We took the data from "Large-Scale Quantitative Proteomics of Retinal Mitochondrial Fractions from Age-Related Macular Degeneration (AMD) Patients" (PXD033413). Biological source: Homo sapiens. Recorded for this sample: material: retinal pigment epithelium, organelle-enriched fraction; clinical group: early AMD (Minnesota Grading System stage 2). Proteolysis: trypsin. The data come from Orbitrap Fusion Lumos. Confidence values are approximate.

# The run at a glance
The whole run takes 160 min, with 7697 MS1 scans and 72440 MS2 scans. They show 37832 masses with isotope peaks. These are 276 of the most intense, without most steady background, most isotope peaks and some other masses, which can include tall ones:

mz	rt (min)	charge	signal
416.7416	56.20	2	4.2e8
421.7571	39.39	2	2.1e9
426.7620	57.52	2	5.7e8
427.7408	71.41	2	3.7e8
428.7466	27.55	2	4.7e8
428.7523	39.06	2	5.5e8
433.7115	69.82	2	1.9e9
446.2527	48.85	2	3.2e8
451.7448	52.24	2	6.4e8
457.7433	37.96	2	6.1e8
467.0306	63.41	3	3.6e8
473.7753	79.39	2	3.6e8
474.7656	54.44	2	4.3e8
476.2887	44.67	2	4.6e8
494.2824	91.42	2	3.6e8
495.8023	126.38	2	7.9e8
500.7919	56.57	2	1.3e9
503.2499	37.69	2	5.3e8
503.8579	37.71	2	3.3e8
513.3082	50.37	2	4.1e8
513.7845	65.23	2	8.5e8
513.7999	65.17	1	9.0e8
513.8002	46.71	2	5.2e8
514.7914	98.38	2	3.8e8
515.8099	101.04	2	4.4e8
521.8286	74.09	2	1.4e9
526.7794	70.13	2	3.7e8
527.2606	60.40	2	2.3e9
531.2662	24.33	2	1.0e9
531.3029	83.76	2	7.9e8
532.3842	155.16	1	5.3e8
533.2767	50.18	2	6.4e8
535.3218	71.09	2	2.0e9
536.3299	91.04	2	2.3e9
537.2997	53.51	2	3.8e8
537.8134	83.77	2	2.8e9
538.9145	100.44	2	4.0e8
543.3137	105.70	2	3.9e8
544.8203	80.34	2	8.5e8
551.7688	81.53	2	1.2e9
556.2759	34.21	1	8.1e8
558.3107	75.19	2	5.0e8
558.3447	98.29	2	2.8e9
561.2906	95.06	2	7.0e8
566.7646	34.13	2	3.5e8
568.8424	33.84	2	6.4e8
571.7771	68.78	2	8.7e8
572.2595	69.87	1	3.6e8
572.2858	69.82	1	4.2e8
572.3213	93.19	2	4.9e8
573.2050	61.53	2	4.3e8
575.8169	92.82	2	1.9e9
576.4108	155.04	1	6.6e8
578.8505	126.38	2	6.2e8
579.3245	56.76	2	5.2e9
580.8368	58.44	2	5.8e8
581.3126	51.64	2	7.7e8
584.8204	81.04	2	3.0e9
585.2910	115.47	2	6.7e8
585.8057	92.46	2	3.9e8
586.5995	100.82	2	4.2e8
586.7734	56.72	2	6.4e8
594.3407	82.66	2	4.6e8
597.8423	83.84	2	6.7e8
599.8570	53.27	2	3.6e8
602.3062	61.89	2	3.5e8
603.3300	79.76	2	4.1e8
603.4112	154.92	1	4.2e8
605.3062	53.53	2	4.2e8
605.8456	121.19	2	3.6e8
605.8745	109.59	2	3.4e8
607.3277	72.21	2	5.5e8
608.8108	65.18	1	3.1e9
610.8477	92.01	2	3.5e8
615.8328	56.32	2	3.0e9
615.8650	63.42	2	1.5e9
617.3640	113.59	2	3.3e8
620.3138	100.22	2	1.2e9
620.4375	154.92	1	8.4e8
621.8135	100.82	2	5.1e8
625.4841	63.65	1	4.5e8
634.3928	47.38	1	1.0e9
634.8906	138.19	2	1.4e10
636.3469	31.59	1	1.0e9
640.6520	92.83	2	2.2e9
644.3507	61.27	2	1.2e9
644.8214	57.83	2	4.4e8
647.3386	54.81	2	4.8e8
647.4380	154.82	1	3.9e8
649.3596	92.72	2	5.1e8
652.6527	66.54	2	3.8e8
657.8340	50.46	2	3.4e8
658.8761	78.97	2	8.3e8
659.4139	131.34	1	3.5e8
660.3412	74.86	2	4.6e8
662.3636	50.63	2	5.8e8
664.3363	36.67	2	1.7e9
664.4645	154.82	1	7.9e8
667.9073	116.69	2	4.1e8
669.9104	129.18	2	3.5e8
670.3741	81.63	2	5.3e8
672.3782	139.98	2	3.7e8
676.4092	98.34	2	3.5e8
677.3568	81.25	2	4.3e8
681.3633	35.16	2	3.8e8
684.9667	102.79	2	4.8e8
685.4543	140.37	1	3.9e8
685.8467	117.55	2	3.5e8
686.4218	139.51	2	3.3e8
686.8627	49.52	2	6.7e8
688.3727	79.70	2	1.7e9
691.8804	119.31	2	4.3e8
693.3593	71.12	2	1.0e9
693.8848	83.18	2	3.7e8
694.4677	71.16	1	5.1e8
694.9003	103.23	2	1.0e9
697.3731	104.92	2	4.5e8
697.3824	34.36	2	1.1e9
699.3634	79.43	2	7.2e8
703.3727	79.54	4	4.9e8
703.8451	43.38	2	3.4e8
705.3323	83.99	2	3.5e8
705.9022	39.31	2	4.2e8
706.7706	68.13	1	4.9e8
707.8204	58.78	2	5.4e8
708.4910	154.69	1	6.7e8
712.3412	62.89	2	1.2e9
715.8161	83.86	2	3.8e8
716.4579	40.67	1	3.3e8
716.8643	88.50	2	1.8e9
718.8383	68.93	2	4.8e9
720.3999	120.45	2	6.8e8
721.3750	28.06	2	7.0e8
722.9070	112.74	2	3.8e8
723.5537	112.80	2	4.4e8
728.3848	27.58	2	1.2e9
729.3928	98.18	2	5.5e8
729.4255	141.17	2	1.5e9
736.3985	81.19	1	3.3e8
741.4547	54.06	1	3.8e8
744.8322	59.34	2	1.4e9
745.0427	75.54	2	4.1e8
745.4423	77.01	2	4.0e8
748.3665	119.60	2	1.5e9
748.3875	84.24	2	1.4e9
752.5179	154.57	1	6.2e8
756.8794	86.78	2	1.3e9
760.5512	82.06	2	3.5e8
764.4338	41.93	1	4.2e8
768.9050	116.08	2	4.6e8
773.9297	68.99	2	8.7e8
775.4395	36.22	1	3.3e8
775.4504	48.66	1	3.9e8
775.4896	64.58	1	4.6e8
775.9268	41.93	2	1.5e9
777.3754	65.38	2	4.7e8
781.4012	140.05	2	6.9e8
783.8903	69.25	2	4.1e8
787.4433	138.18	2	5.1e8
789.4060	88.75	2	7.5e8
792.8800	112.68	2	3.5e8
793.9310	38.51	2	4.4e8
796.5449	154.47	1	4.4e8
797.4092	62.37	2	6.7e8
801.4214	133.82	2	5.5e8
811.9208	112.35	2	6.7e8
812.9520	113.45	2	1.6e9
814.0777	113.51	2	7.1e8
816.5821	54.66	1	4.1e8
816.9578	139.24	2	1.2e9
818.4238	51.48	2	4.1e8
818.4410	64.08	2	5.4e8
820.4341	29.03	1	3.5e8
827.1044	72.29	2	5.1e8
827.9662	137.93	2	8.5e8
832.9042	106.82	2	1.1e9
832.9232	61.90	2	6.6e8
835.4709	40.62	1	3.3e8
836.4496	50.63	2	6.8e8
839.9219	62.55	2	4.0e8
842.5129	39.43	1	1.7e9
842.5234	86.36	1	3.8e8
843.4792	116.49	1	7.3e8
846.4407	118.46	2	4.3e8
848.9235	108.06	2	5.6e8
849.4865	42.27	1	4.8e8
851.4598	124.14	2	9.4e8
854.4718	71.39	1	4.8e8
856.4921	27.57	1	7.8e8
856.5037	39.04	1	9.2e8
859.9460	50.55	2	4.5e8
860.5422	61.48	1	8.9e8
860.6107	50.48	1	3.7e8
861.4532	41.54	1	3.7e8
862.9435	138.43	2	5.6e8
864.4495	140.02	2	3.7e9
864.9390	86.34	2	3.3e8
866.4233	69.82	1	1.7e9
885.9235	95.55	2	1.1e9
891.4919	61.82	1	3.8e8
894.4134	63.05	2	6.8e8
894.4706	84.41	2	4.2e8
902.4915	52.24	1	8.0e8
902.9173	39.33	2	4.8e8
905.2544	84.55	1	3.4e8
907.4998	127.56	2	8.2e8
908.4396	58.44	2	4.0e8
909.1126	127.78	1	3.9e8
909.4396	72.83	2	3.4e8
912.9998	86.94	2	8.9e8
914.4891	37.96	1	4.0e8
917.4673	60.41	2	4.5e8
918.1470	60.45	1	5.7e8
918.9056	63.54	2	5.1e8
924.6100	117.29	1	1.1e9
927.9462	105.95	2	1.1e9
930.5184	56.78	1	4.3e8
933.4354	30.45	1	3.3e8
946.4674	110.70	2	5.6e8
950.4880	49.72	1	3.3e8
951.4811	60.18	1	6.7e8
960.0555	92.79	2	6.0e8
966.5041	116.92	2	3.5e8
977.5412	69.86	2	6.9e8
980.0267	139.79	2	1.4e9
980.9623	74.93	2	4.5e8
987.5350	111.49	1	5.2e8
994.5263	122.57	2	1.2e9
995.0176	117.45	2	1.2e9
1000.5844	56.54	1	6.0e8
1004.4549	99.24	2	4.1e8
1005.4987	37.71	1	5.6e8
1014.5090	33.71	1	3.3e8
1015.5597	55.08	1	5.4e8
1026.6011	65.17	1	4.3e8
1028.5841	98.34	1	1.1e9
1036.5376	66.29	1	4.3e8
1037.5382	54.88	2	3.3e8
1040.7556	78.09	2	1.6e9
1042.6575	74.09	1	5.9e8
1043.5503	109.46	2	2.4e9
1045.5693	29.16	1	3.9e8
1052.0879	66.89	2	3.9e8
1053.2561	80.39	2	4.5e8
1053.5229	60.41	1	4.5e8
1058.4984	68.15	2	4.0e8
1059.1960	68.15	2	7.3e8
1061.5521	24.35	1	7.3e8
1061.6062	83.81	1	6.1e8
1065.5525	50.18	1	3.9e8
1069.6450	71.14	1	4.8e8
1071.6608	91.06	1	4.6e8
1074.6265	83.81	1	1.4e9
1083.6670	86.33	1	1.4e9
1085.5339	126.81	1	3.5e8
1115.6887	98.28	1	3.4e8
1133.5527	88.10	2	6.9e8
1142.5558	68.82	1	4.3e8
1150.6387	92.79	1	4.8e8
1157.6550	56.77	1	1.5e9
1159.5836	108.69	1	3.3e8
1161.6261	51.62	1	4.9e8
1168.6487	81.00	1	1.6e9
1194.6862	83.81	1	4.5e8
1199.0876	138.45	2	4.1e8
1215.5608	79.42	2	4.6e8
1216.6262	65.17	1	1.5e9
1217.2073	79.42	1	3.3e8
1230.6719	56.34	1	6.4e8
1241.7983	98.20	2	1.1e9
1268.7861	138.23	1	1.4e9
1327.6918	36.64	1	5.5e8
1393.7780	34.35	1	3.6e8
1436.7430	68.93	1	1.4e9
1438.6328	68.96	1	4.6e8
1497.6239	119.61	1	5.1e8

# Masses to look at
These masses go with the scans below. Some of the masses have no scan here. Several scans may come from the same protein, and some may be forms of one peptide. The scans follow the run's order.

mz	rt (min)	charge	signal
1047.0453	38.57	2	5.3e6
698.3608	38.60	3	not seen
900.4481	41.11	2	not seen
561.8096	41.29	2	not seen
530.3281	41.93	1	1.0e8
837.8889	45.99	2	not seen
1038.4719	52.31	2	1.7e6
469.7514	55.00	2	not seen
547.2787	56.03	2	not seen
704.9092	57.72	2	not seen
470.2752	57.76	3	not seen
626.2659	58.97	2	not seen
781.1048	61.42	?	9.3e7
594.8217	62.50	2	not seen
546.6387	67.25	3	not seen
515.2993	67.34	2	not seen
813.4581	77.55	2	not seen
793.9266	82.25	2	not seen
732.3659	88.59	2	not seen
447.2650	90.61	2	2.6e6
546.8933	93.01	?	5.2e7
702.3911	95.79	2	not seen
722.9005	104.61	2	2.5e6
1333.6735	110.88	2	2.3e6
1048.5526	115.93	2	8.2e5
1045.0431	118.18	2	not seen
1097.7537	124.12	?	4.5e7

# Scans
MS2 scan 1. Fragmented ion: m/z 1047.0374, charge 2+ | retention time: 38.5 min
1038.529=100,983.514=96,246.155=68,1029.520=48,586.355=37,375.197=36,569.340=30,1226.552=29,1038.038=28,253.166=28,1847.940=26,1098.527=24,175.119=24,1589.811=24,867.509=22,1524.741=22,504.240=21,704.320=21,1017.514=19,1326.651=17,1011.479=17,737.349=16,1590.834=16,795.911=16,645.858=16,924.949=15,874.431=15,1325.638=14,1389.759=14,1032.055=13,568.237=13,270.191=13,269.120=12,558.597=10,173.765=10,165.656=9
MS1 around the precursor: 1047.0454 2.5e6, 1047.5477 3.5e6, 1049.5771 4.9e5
Ions assigned: 175.119 y1, 246.155 y2, 253.166 b2-NH3, 270.191 b2, 375.197 y3, 504.240 y4, 569.340 b5, 645.858 b12++, 704.320 y6, 867.509 b8, 874.431 y8, 1011.479 y9, 1038.038 p-H2O++, 1038.529 p-NH3++, 1098.527 y10, 1226.552 y11, 1325.638 y12, 1326.651 y12 M+1, 1389.759 b13, 1524.741 y14, 1589.811 b15, 1847.940 b17
Possible sequences:
1. LRGIEQAVQSHAVAEEEAR 99%

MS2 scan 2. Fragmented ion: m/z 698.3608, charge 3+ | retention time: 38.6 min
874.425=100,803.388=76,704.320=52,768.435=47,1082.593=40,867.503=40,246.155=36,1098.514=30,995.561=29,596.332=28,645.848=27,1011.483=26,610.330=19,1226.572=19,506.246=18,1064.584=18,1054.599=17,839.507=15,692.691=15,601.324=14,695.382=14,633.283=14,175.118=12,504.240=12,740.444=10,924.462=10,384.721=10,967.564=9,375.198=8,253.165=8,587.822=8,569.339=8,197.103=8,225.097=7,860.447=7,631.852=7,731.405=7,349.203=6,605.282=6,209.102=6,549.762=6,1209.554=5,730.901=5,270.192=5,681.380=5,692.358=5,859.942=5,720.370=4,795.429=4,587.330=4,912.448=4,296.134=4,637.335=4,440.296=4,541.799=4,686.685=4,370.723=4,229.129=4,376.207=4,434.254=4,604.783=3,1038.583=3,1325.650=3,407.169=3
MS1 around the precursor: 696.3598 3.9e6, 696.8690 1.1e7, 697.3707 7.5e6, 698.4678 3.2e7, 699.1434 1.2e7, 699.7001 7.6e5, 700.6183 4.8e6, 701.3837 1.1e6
Same neutral mass as scan 1, at another charge and at about the same time. Recurring here: that scan's y3, y4, y6, y8, y9, y10, y11 and y12.
Ions assigned: 175.118 y1, 197.103 SH-CO internal, 209.102 HA internal, 225.097 SH internal, 229.129 y2-NH3, 246.155 y2, 253.165 b2-NH3, 270.192 b2, 296.134 SHA internal, 349.203 b6++, 375.198 y3, 376.207 b7-NH3++, 384.721 b7++, 434.254 b8++, 440.296 b4, 504.240 y4, 506.246 y9++, 541.799 b10++, 549.762 y10++, 569.339 b5, 601.324 b11-H2O++, 604.783 y11-H2O++, 605.282 y11-NH3++, 610.330 b11++, 633.283 y5, 637.335 b12-NH3++, 645.848 b12++, 692.358 p-H2O+++, 692.691 p-NH3+++, 695.382 b13++, 704.320 y6, 730.901 b14++, 731.405 b14++ M+1, 740.444 a7, 768.435 b7, 795.429 b15++, 803.388 y7, 839.507 a8, 859.942 b16++, 860.447 b16++ M+1, 867.503 b8, 874.425 y8, 912.448 y17++, 924.462 b17++, 967.564 a9, 995.561 b9, 1011.483 y9, 1054.599 a10, 1064.584 b10-H2O, 1082.593 b10, 1098.514 y10, 1209.554 y11-NH3, 1226.572 y11, 1325.650 y12
Possible sequences:
1. LRGIEQAVQSHAVAEEEAR 99%

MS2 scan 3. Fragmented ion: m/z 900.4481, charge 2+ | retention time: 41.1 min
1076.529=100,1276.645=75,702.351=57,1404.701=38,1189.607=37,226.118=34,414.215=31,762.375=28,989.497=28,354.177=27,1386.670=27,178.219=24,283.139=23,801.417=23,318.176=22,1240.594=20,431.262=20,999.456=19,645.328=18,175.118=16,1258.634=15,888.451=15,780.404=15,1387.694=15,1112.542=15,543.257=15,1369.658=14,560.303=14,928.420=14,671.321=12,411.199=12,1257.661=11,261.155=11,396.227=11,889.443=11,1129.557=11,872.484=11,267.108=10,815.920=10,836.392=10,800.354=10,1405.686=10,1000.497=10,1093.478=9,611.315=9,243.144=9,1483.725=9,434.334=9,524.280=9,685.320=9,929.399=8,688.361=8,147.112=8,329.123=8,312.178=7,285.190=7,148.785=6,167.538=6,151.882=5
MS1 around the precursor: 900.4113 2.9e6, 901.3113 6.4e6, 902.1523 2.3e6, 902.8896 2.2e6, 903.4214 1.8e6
Ions assigned: 147.112 y1, 243.144 y2-H2O, 261.155 y2, 318.176 y3, 414.215 b3, 431.262 y4, 543.257 b4, 560.303 y5, 671.321 b5, 685.320 b11++, 688.361 y6, 762.375 y13++, 800.354 b6, 872.484 y8, 928.420 b7, 999.456 b8, 1112.542 b9, 1240.594 b10, 1257.661 y11, 1369.658 b11, 1386.670 y12
Possible sequences:
1. IYHEQEQALQELGNK 99%
Probable co-eluting peptide: IGPQQSISTSVGPSASQR (2+), giving 175.118 y1, 396.227 b4, 524.280 b5, 611.315 b6, 645.328 y6, 702.351 y7, 801.417 y8, 888.451 y9, 989.497 y10, 1076.529 y11, 1276.645 y13, 1404.701 y14

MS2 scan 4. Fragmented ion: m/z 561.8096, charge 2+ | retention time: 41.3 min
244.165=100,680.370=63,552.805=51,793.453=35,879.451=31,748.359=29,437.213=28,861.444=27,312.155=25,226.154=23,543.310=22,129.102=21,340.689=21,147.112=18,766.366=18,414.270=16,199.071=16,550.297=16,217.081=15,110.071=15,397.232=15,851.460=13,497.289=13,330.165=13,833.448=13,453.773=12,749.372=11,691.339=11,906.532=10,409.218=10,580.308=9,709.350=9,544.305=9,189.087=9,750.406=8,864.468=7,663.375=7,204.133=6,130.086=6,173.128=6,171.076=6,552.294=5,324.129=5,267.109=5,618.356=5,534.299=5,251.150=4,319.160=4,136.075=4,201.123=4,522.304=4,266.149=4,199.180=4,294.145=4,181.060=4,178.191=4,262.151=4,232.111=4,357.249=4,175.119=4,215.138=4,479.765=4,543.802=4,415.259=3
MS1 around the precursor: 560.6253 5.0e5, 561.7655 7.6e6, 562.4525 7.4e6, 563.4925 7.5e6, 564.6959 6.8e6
Ions assigned: 110.071 Imm-H, 129.102 y1-H2O, 130.086 y1-NH3, 147.112 y1, 173.128 SL-CO internal, 189.087 a2, 199.071 b2-H2O, 201.123 SL internal, 217.081 b2, 226.154 y2-H2O, 244.165 y2, 251.150 LH internal, 267.109 HE internal, 312.155 b3-H2O, 324.129 HEG internal, 330.165 b3, 340.689 y6++, 357.249 y3, 397.232 y7++, 414.270 y4, 437.213 LHEG internal, 453.773 y8++, 497.289 y9++, 543.310 y5, 552.805 p-H2O++, 580.308 b5, 680.370 y6, 691.339 b6-H2O, 709.350 b6, 748.359 b7-H2O, 766.366 b7, 793.453 y7, 851.460 a8, 861.444 b8-H2O, 879.451 b8, 906.532 y8
Possible sequences:
1. ESLLHEGLPK 99%

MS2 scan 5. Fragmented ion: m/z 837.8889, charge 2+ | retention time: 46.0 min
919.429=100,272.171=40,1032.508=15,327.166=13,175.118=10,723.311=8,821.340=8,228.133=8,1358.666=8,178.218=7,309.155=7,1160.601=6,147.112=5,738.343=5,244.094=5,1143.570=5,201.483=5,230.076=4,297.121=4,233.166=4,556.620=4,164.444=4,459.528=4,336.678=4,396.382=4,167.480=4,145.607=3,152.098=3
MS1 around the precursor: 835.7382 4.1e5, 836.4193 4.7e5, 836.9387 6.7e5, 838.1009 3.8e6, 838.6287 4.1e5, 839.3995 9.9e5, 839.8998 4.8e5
Ions assigned: 175.118 y1, 230.076 b2, 309.155 PTQ-H2O internal, 327.166 PTQ internal, 723.311 y6, 738.343 b7-H2O, 919.429 y8, 1032.508 y9, 1358.666 y12
Possible sequences:
1. NDSPTQIPVSSDVC[+57.0215]R 90%

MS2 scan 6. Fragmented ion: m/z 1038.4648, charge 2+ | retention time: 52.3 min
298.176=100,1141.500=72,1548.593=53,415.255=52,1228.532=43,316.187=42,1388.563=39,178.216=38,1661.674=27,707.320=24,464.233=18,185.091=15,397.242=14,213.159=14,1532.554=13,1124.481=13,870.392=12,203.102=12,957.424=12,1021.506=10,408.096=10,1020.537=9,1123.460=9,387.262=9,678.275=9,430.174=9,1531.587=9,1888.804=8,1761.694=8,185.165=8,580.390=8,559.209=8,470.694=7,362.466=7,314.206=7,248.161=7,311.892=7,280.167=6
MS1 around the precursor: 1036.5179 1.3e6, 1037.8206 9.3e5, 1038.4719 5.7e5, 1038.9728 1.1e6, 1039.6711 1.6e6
Ions assigned: 185.091 b2-H2O, 185.165 IV-CO internal, 203.102 b2, 213.159 IV internal, 248.161 y2, 298.176 b3-H2O, 314.206 TIV internal, 316.187 b3, 387.262 a4, 397.242 b4-H2O, 415.255 b4, 464.233 y4, 678.275 PSSYNE internal, 707.320 y6, 870.392 y7, 957.424 y8, 1124.481 y10-NH3, 1141.500 y10, 1228.532 y11, 1388.563 y12, 1548.593 y13, 1661.674 y14
Possible sequences:
1. TTIVIC[+57.0215]C[+57.0215]SPSSYNESETK 99%

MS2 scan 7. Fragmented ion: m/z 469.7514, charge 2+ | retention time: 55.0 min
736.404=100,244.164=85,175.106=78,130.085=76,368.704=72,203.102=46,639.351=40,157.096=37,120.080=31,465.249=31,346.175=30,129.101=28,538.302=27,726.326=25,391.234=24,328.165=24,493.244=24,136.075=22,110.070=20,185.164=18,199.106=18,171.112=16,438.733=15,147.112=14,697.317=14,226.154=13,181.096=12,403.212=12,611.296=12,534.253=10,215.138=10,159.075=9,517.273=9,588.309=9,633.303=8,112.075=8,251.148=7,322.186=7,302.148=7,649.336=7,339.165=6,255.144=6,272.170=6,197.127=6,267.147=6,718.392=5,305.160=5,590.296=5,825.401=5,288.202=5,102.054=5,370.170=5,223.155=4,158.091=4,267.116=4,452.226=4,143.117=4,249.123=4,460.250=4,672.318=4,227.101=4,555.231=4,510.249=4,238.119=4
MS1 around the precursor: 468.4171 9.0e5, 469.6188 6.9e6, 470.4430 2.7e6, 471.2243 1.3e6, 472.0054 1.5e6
Ions assigned: 120.080 Imm-F, 129.101 y1-H2O, 130.085 y1-NH3, 147.112 y1, 171.112 TP-CO internal, 175.106 a2, 181.096 TP-H2O internal, 199.106 TP internal, 203.102 b2, 226.154 y2-H2O, 244.164 y2, 249.123 TF internal, 328.165 PTF-H2O internal, 346.175 PTF internal, 368.704 y6++, 391.234 y3, 493.244 PTFF internal, 538.302 y4, 590.296 PTFFP internal, 639.351 y5, 718.392 y6-H2O, 736.404 y6
Possible sequences:
1. TTPTFFPK 99%

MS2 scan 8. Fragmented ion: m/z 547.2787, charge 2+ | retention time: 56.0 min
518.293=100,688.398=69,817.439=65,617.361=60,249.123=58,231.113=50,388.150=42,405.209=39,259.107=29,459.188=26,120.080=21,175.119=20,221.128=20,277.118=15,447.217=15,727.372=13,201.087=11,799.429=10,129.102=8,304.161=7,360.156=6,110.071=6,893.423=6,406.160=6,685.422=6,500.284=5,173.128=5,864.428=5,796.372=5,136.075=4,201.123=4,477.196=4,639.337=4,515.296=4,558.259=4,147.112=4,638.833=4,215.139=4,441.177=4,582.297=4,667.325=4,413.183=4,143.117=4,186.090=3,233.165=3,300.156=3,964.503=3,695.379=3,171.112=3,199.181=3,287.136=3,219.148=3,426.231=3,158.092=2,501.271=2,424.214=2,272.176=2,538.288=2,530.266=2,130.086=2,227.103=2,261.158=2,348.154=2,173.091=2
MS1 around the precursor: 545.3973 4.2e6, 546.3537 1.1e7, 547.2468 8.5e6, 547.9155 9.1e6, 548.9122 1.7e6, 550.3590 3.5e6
Ions assigned: 120.080 Imm-F, 143.117 AV-CO internal, 158.092 y1-NH3, 171.112 AV internal, 173.091 EA-CO internal, 175.119 y1, 201.087 EA internal, 215.139 LT internal, 249.123 a2, 259.107 b2-H2O, 277.118 b2, 287.136 y2-NH3, 300.156 EAV internal, 304.161 y2, 348.154 FEA internal, 388.150 b3-H2O, 405.209 y3, 406.160 b3, 459.188 b4-H2O, 477.196 b4, 500.284 y4-H2O, 501.271 y4-NH3, 518.293 y4, 558.259 b5-H2O, 617.361 y5, 688.398 y6, 799.429 y7-H2O, 817.439 y7, 964.503 y8
Possible sequences:
1. EFEAVLTER 99%

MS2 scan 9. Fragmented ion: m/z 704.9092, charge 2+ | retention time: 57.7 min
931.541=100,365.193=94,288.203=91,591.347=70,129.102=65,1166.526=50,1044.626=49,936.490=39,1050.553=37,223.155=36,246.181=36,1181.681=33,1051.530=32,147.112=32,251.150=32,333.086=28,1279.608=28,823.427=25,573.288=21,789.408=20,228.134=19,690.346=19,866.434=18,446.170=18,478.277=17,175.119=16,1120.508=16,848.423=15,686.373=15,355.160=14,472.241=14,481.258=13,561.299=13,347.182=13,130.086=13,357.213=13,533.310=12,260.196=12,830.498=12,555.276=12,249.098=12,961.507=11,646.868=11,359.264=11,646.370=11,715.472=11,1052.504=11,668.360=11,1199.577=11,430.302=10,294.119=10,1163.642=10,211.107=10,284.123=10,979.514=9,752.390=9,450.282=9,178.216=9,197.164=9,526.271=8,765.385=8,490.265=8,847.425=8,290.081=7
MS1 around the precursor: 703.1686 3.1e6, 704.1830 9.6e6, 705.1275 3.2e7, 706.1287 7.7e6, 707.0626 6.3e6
Ions assigned: 129.102 y1-H2O, 130.086 y1-NH3, 147.112 y1, 211.107 b2-NH3, 223.155 HI-CO internal, 228.134 b2, 246.181 y2, 251.150 HI internal, 347.182 b3-H2O, 357.213 ATLA internal, 359.264 y3, 365.193 b3, 430.302 y4, 450.282 a4, 478.277 b4, 481.258 b9-H2O++, 490.265 b9++, 591.347 y11++, 646.370 y12-H2O++, 646.868 y12-NH3++, 715.472 y7, 765.385 b7, 830.498 y8, 848.423 b8-H2O, 866.434 b8, 931.541 y9, 961.507 b9-H2O, 979.514 b9, 1044.626 y10, 1050.553 b10, 1163.642 b11, 1181.681 y11
Possible sequences:
1. VQHITDATLAIVK 99%

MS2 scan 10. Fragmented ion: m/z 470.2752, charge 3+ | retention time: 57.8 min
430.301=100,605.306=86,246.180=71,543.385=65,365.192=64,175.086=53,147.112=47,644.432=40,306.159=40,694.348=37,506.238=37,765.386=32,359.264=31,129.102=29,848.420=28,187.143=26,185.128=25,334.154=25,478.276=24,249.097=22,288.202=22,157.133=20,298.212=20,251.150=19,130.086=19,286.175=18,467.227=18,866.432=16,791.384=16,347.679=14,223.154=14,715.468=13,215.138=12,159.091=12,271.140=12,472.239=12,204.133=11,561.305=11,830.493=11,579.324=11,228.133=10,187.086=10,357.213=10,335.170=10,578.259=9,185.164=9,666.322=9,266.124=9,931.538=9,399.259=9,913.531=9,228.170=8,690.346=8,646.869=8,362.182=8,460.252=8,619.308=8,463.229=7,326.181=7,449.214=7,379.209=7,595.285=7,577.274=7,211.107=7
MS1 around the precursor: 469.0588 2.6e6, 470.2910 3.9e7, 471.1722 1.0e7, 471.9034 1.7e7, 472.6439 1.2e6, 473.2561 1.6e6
Same neutral mass as scan 9, at another charge and at about the same time. The peaks in common include that scan's b8, y1, y2, y3, y4, y7, y8 and y9.
Ions assigned: 129.102 y1-H2O, 130.086 y1-NH3, 147.112 y1, 157.133 LA-CO internal, 185.128 LA internal, 187.143 IT-CO internal, 211.107 b2-NH3, 215.138 IT internal, 223.154 HI-CO internal, 228.133 b2, 228.170 y2-H2O, 246.180 y2, 251.150 HI internal, 266.124 QH internal, 286.175 ATL internal, 298.212 LAI internal, 347.679 b6++, 359.264 y3, 365.192 b3, 379.209 QHI internal, 399.259 TLAI internal, 430.301 y4, 467.227 HITD internal, 478.276 b4, 543.385 y5, 579.324 b5, 644.432 y6, 694.348 b6, 715.468 y7, 765.386 b7, 830.493 y8, 848.420 b8-H2O, 866.432 b8, 913.531 y9-H2O, 931.538 y9
Possible sequences:
1. VQHITDATLAIVK 99%
Probable co-eluting peptide: KLDDFVETGDIR (3+), giving 288.202 y2, 357.213 b3, 460.252 y4, 472.239 b4, 619.308 b5

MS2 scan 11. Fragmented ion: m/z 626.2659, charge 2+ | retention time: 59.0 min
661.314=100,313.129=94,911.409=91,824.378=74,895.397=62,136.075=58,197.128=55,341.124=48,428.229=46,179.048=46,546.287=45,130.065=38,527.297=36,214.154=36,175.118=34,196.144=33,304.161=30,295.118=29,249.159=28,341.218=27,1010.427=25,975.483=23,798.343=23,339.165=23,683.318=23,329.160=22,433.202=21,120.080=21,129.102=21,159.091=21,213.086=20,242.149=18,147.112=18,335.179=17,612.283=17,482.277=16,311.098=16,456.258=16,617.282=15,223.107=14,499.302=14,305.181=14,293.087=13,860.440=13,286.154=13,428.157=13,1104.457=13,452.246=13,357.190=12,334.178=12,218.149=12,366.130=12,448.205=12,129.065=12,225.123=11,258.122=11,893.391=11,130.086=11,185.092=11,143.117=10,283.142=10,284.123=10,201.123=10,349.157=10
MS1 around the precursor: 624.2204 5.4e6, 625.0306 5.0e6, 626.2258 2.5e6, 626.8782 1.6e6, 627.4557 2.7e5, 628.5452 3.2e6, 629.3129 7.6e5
Ions assigned: 136.075 Imm-Y, 159.091 Imm-W, 175.118 y1, 304.161 y2, 313.129 a3, 341.124 b3, 366.130 SYD internal, 428.157 b4, 433.202 y3, 546.287 y4, 661.314 y5, 824.378 y6, 893.391 y7-H2O, 911.409 y7
Possible sequences:
1. N[-17.0265]GWSYDIEER 70%

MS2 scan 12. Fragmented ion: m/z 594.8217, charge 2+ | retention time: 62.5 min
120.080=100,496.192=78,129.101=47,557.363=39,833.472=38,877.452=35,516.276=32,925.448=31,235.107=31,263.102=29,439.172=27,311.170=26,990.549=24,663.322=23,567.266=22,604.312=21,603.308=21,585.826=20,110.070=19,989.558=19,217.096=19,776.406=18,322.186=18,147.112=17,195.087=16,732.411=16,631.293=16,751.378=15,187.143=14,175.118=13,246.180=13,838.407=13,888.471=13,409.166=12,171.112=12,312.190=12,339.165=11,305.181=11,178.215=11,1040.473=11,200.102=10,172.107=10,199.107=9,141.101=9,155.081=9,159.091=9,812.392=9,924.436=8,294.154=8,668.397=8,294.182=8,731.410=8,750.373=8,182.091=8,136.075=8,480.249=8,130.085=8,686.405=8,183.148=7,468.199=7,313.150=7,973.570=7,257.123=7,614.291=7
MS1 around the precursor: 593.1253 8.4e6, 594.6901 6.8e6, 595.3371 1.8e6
Ions assigned: 171.112 a2, 175.118 y1, 199.107 b2, 294.182 b3-H2O, 312.190 b3, 663.322 y5, 776.406 y6, 877.452 y7
Possible sequences:
1. TPLTLSQLC[+57.0215]R 99%
Probable co-eluting peptide: QAGVFEPTIVK (2+), giving 147.112 y1, 200.102 b2, 246.180 y2, 257.123 b3, 557.363 y5, 686.405 y6, 833.472 y7, 989.558 y9

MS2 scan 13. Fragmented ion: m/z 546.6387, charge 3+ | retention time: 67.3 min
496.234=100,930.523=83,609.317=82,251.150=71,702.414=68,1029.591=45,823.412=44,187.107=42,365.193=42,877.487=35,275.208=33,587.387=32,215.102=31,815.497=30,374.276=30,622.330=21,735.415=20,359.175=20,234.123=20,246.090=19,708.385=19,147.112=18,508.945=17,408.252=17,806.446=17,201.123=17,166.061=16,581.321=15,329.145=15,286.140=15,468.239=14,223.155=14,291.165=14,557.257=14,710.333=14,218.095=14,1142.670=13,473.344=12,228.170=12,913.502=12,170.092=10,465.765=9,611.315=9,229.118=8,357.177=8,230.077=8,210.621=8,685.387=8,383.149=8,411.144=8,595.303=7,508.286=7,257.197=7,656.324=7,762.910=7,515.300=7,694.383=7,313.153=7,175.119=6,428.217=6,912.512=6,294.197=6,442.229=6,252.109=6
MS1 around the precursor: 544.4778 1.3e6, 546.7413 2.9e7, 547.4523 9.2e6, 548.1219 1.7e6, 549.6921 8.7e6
Ions assigned: 147.112 y1, 187.107 VD-CO internal, 201.123 DL-CO internal, 215.102 VD internal, 218.095 NM-CO internal, 223.155 a2, 228.170 VK internal, 229.118 DL internal, 230.077 DN internal, 246.090 NM internal, 251.150 b2, 252.109 HN internal, 257.197 y2-H2O, 275.208 y2, 294.197 y5++, 329.145 DNV internal, 359.175 NMI internal, 365.193 b3, 374.276 y3, 383.149 HNM internal, 408.252 y7++, 442.229 LDNV internal, 465.765 y8++, 468.239 a4, 473.344 y4, 496.234 b4, 508.945 y13+++, 515.300 y9++, 581.321 a5, 587.387 y5, 609.317 b5, 685.387 y6-NH3, 694.383 y12++, 702.414 y6, 708.385 b6, 762.910 y13++, 815.497 y7, 823.412 b7, 912.512 y8-H2O, 913.502 y8-NH3, 930.523 y8, 1029.591 y9, 1142.670 y10
Possible sequences:
1. LHNMIVDLDNVVKK 99%

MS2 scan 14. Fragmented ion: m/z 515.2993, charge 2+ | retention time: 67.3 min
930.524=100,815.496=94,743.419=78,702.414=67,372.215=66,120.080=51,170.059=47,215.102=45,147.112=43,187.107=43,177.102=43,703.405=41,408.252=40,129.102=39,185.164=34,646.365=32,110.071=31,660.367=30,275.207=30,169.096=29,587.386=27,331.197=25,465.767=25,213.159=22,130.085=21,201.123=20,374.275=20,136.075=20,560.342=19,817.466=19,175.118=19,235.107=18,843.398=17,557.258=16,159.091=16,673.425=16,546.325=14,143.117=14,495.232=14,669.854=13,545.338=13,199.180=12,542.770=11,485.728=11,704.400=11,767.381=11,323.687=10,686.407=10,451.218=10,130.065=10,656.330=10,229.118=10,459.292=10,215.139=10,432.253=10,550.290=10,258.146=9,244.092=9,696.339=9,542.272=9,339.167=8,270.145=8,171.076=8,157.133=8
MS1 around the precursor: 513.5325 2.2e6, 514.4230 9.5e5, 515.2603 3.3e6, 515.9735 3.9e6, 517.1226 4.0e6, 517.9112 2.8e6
Against scan 13, the neutral mass is about 608.31 Da lighter. Shared peaks include that scan's y2, y3, y5, y6, y7, y7++, y8 and y8++. Shifted by that mass: scan 13's b7 to 215.102 (b2 here).
Ions assigned: 129.102 y1-H2O, 130.085 y1-NH3, 147.112 y1, 187.107 a2, 215.102 b2, 275.207 y2, 374.275 y3, 408.252 y7++, 465.767 y8++, 557.258 b5, 587.386 y5, 656.330 b6, 702.414 y6, 815.496 y7, 930.524 y8
Possible sequences:
1. VDLDNVVKK 99%

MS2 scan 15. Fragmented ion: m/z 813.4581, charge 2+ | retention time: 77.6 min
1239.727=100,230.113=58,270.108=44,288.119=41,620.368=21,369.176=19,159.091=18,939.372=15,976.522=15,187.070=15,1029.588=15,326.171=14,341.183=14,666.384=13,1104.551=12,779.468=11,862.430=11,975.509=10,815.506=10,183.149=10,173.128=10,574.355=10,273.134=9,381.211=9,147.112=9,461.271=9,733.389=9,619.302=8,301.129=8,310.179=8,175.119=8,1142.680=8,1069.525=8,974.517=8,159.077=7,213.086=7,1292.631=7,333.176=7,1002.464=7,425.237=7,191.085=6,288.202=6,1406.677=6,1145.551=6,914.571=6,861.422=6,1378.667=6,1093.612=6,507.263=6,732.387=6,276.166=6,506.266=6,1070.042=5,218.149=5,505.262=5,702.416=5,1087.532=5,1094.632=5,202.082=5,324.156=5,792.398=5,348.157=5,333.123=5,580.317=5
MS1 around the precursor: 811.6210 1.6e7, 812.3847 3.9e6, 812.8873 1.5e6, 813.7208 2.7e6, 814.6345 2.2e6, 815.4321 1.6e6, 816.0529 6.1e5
Ions assigned: 147.112 y1, 159.077 a2, 187.070 b2, 270.108 b3-H2O, 288.119 b3, 326.171 PLD internal, 333.176 y3, 369.176 b4-H2O, 425.237 VPLD internal, 461.271 y4, 574.355 y5, 620.368 y11++, 666.384 PLDVLQ internal, 702.416 y6, 815.506 y7, 914.571 y8, 1029.588 y9, 1142.680 y10, 1239.727 y11
Possible sequences:
1. GETVPLDVLQIKGEK 99%

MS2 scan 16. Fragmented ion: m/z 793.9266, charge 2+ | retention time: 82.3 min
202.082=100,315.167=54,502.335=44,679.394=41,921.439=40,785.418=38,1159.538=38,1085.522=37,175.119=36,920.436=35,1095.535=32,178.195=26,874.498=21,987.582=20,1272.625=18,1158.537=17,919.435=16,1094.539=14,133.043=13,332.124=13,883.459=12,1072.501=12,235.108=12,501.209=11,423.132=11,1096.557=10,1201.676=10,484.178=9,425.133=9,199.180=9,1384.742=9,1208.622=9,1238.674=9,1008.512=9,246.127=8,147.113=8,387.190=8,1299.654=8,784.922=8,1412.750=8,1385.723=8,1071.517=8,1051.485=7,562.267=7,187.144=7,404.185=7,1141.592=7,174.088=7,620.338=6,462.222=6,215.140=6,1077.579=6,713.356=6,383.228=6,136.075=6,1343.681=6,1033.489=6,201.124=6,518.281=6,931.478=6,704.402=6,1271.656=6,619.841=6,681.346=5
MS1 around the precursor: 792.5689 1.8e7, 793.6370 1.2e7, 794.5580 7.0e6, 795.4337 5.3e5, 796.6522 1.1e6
Ions assigned: 175.119 y1, 187.144 TL-CO internal, 201.124 IS internal, 202.082 a2, 215.140 TL internal, 484.178 b4-NH3, 501.209 b4, 502.335 y4, 679.394 y12++, 713.356 b6, 784.922 p-H2O++, 785.418 p-NH3++, 874.498 y8, 883.459 b8, 987.582 y9, 1085.522 b10, 1201.676 y11, 1271.656 a12, 1299.654 b12, 1384.742 a13, 1412.750 b13
Possible sequences:
1. NDRDVLGISDTLIR 99%

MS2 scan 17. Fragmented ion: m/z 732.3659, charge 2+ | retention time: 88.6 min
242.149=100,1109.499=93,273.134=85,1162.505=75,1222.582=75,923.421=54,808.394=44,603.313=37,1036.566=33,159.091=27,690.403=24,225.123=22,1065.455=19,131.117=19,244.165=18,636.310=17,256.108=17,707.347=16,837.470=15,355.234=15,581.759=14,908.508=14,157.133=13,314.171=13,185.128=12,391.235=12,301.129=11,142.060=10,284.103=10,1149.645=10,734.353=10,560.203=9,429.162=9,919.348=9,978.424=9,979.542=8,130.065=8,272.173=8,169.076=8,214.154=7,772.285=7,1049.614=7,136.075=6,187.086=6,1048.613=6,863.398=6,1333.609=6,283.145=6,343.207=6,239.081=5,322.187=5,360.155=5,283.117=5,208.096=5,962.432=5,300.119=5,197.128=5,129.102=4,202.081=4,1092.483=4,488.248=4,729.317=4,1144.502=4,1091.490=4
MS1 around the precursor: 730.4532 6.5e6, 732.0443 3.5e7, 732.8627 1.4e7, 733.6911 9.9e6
Ions assigned: 159.091 Imm-W, 214.154 a2, 225.123 b2-NH3, 242.149 b2, 322.187 y2, 355.234 b3, 636.310 y5, 707.347 y6, 808.394 y7, 923.421 y8, 1091.490 y9-H2O, 1092.483 y9-NH3, 1109.499 y9, 1222.582 y10, 1333.609 y11-NH3
Possible sequences:
1. LQIWDTAGQERF 50%
2. LQLWDTAGQERF 50%
I/L variants: identical fragment masses.

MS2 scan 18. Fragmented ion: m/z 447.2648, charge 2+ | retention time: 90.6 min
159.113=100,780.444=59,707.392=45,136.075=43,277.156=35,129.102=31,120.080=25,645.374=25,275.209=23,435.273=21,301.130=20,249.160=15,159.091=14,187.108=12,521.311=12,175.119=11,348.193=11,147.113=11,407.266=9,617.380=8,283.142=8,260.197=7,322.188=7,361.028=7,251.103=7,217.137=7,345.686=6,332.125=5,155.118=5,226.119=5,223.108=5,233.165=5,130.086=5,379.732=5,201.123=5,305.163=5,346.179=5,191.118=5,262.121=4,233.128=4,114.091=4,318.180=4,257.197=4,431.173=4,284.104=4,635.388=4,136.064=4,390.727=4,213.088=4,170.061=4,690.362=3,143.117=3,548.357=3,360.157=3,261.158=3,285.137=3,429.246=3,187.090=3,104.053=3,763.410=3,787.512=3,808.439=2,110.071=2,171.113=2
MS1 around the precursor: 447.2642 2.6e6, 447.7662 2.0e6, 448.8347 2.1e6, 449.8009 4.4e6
Ions assigned: 120.080 Imm-F, 136.075 Imm-Y, 175.119 y1, 249.160 a2, 277.156 b2, 305.163 y2-NH3, 318.180 a3, 322.188 y2, 346.179 b3, 390.727 y6++, 435.273 y3, 548.357 y4, 617.380 y5, 763.410 y6-NH3, 780.444 y6
Possible sequences:
1. LYS[-18.0106]LLFR 90%

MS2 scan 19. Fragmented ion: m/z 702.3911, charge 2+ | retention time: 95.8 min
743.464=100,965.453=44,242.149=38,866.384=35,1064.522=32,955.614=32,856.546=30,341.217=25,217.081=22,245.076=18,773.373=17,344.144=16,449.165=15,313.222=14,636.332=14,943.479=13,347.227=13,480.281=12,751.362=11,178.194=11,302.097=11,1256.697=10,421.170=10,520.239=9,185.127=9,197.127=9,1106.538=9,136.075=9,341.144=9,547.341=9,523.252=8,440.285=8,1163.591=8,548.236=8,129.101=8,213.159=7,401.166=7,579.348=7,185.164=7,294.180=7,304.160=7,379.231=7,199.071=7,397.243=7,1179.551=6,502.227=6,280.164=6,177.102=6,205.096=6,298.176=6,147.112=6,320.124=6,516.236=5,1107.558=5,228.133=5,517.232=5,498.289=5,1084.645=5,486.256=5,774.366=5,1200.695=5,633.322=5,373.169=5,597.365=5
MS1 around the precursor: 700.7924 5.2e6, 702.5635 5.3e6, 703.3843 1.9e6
Ions assigned: no ion series assigned
Possible sequences: no reliable match

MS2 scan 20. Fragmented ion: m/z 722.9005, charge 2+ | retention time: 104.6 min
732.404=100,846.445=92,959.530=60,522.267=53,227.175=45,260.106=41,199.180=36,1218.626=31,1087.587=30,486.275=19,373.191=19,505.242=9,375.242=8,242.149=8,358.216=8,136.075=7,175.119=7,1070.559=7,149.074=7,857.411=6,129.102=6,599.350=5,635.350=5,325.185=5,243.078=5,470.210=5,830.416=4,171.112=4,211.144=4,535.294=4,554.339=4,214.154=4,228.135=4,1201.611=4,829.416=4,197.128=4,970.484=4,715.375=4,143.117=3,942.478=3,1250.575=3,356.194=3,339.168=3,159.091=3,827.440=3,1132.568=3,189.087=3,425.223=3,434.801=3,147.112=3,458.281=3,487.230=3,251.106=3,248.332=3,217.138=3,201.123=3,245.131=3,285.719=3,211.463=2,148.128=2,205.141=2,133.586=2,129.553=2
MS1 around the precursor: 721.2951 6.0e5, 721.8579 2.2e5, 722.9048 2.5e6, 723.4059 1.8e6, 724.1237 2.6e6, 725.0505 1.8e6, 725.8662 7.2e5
Ions assigned: 136.075 Imm-Y, 175.119 y1, 199.180 a2, 211.144 PL internal, 214.154 QI-CO internal, 217.138 LM-CO internal, 227.175 b2, 228.135 IN internal, 242.149 QI internal, 245.131 LM internal, 260.106 MQ internal, 325.185 INP internal, 356.194 QIN internal, 358.216 b3, 373.191 LMQ internal, 458.281 a4, 486.275 b4, 487.230 MQIN internal, 505.242 y4-NH3, 522.267 y4, 535.294 y9-H2O++, 635.350 y5, 715.375 y6-NH3, 732.404 y6, 829.416 y7-NH3, 846.445 y7, 959.530 y8, 1070.559 y9-NH3, 1087.587 y9, 1201.611 y10-NH3, 1218.626 y10
Possible sequences:
1. LLMQINPLPYSR 99%

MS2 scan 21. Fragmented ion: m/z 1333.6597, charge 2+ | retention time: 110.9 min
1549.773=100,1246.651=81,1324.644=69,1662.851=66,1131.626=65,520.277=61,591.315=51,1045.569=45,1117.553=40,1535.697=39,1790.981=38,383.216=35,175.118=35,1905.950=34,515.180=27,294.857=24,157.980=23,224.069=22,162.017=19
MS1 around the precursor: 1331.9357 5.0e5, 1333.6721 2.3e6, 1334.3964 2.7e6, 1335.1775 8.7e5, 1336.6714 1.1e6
Ions assigned: 175.118 y1, 383.216 y3, 520.277 y4, 591.315 y5, 1045.569 y19++, 1117.553 b11, 1131.626 y10, 1246.651 y11, 1324.644 p-H2O++, 1535.697 b15, 1549.773 y14, 1662.851 y15, 1790.981 y16, 1905.950 y17
Possible sequences:
1. GMSVSDLADKLSTDDLNSLIAHAHR 90%

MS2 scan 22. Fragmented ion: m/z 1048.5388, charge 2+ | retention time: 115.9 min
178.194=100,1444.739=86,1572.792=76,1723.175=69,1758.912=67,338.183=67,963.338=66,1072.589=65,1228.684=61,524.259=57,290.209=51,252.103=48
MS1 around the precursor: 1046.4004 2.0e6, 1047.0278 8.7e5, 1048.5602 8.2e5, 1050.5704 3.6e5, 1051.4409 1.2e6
Ions assigned: 338.183 b3, 524.259 b4, 1072.589 y10, 1228.684 y12, 1444.739 y14, 1572.792 y15, 1758.912 y16
Possible sequences:
1. LSHWQSEGVEASILAELAR 90%

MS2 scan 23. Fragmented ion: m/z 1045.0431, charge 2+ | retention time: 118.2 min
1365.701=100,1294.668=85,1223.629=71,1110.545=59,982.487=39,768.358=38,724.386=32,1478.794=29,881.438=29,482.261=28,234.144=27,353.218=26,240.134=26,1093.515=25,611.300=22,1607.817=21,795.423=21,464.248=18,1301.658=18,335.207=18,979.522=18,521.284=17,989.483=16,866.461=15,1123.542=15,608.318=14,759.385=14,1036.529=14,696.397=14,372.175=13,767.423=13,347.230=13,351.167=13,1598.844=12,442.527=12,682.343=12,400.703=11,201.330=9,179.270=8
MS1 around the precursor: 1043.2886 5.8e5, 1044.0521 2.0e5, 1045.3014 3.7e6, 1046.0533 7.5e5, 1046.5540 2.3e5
Ions assigned: 234.144 y2, 240.134 b2, 335.207 b3-H2O, 347.230 y3, 353.218 b3, 372.175 LEE internal, 464.248 b4-H2O, 482.261 b4, 611.300 b5, 696.397 a6, 724.386 b6, 768.358 y7, 795.423 b7, 866.461 b8, 881.438 y8, 982.487 y9, 1036.529 p-NH3++, 1093.515 y10-NH3, 1110.545 y10, 1223.629 y11, 1294.668 y12, 1365.701 y13, 1478.794 y14, 1607.817 y15
Possible sequences:
1. [-17.0265]-QKLEELAALQTLC[+57.0215]SSSISK 99%

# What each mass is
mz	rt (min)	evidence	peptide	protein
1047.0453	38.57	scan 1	LRGIEQAVQSHAVAEEEAR	IMMT
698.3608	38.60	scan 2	LRGIEQAVQSHAVAEEEAR	IMMT
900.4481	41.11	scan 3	IYHEQEQALQELGNK	RUFY2
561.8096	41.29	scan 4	ESLLHEGLPK	BEST1
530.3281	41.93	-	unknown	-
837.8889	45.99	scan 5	NDSPTQIPVSSDVC[+57.0215]R	TBC1D15
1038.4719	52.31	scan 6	TTIVIC[+57.0215]C[+57.0215]SPSSYNESETK	KIF5B
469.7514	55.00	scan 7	TTPTFFPK	GAA
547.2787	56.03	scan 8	EFEAVLTER	CCDC127
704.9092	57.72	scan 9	VQHITDATLAIVK	AGK
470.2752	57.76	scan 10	VQHITDATLAIVK	AGK
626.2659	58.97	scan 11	N[-17.0265]GWSYDIEER (uncertain)	NDUFS4, if the peptide is right
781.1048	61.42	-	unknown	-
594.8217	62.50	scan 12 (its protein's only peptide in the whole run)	TPLTLSQLC[+57.0215]R	ASB13 (rests on one peptide)
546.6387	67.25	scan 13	LHNMIVDLDNVVKK	IMMT
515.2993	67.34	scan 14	VDLDNVVKK	IMMT
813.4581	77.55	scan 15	GETVPLDVLQIKGEK	AGK
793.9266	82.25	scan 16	NDRDVLGISDTLIR	CTH
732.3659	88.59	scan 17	LQIWDTAGQERF (I or L uncertain)	RAB1A (or a close relative)
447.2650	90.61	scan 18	LYS[-18.0106]LLFR	UQCR10
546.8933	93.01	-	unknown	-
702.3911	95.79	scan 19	unknown	-
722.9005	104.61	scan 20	LLMQINPLPYSR	PIGQ
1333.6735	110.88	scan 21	GMSVSDLADKLSTDDLNSLIAHAHR	IMMT
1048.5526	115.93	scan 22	LSHWQSEGVEASILAELAR	PIGQ (or a close relative)
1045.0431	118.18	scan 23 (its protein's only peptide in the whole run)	[-17.0265]-QKLEELAALQTLC[+57.0215]SSSISK	TMEM120B (rests on one peptide)
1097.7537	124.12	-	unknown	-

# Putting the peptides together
- Scans 1, 2, 13, 14 and 21: 4 peptides of MICOS complex subunit MIC60 (IMMT, Q16891). These scans cover residues 331-344, 386-410 and 546-564 of its 758 residues.
- Scans 9, 10 and 15: 2 peptides of Acylglycerol kinase, mitochondrial (AGK, Q53H12). These scans cover residues 172-199 of its 422 residues.
- Scans 20 and 22: 2 peptides of Isoform 2 of Phosphatidylinositol N-acetylglucosaminyltransferase subunit Q (PIGQ, Q9BRB3-2). These scans cover residues 188-206 and 528-539 of its 581 residues. 1 of the peptides could also come from a close relative.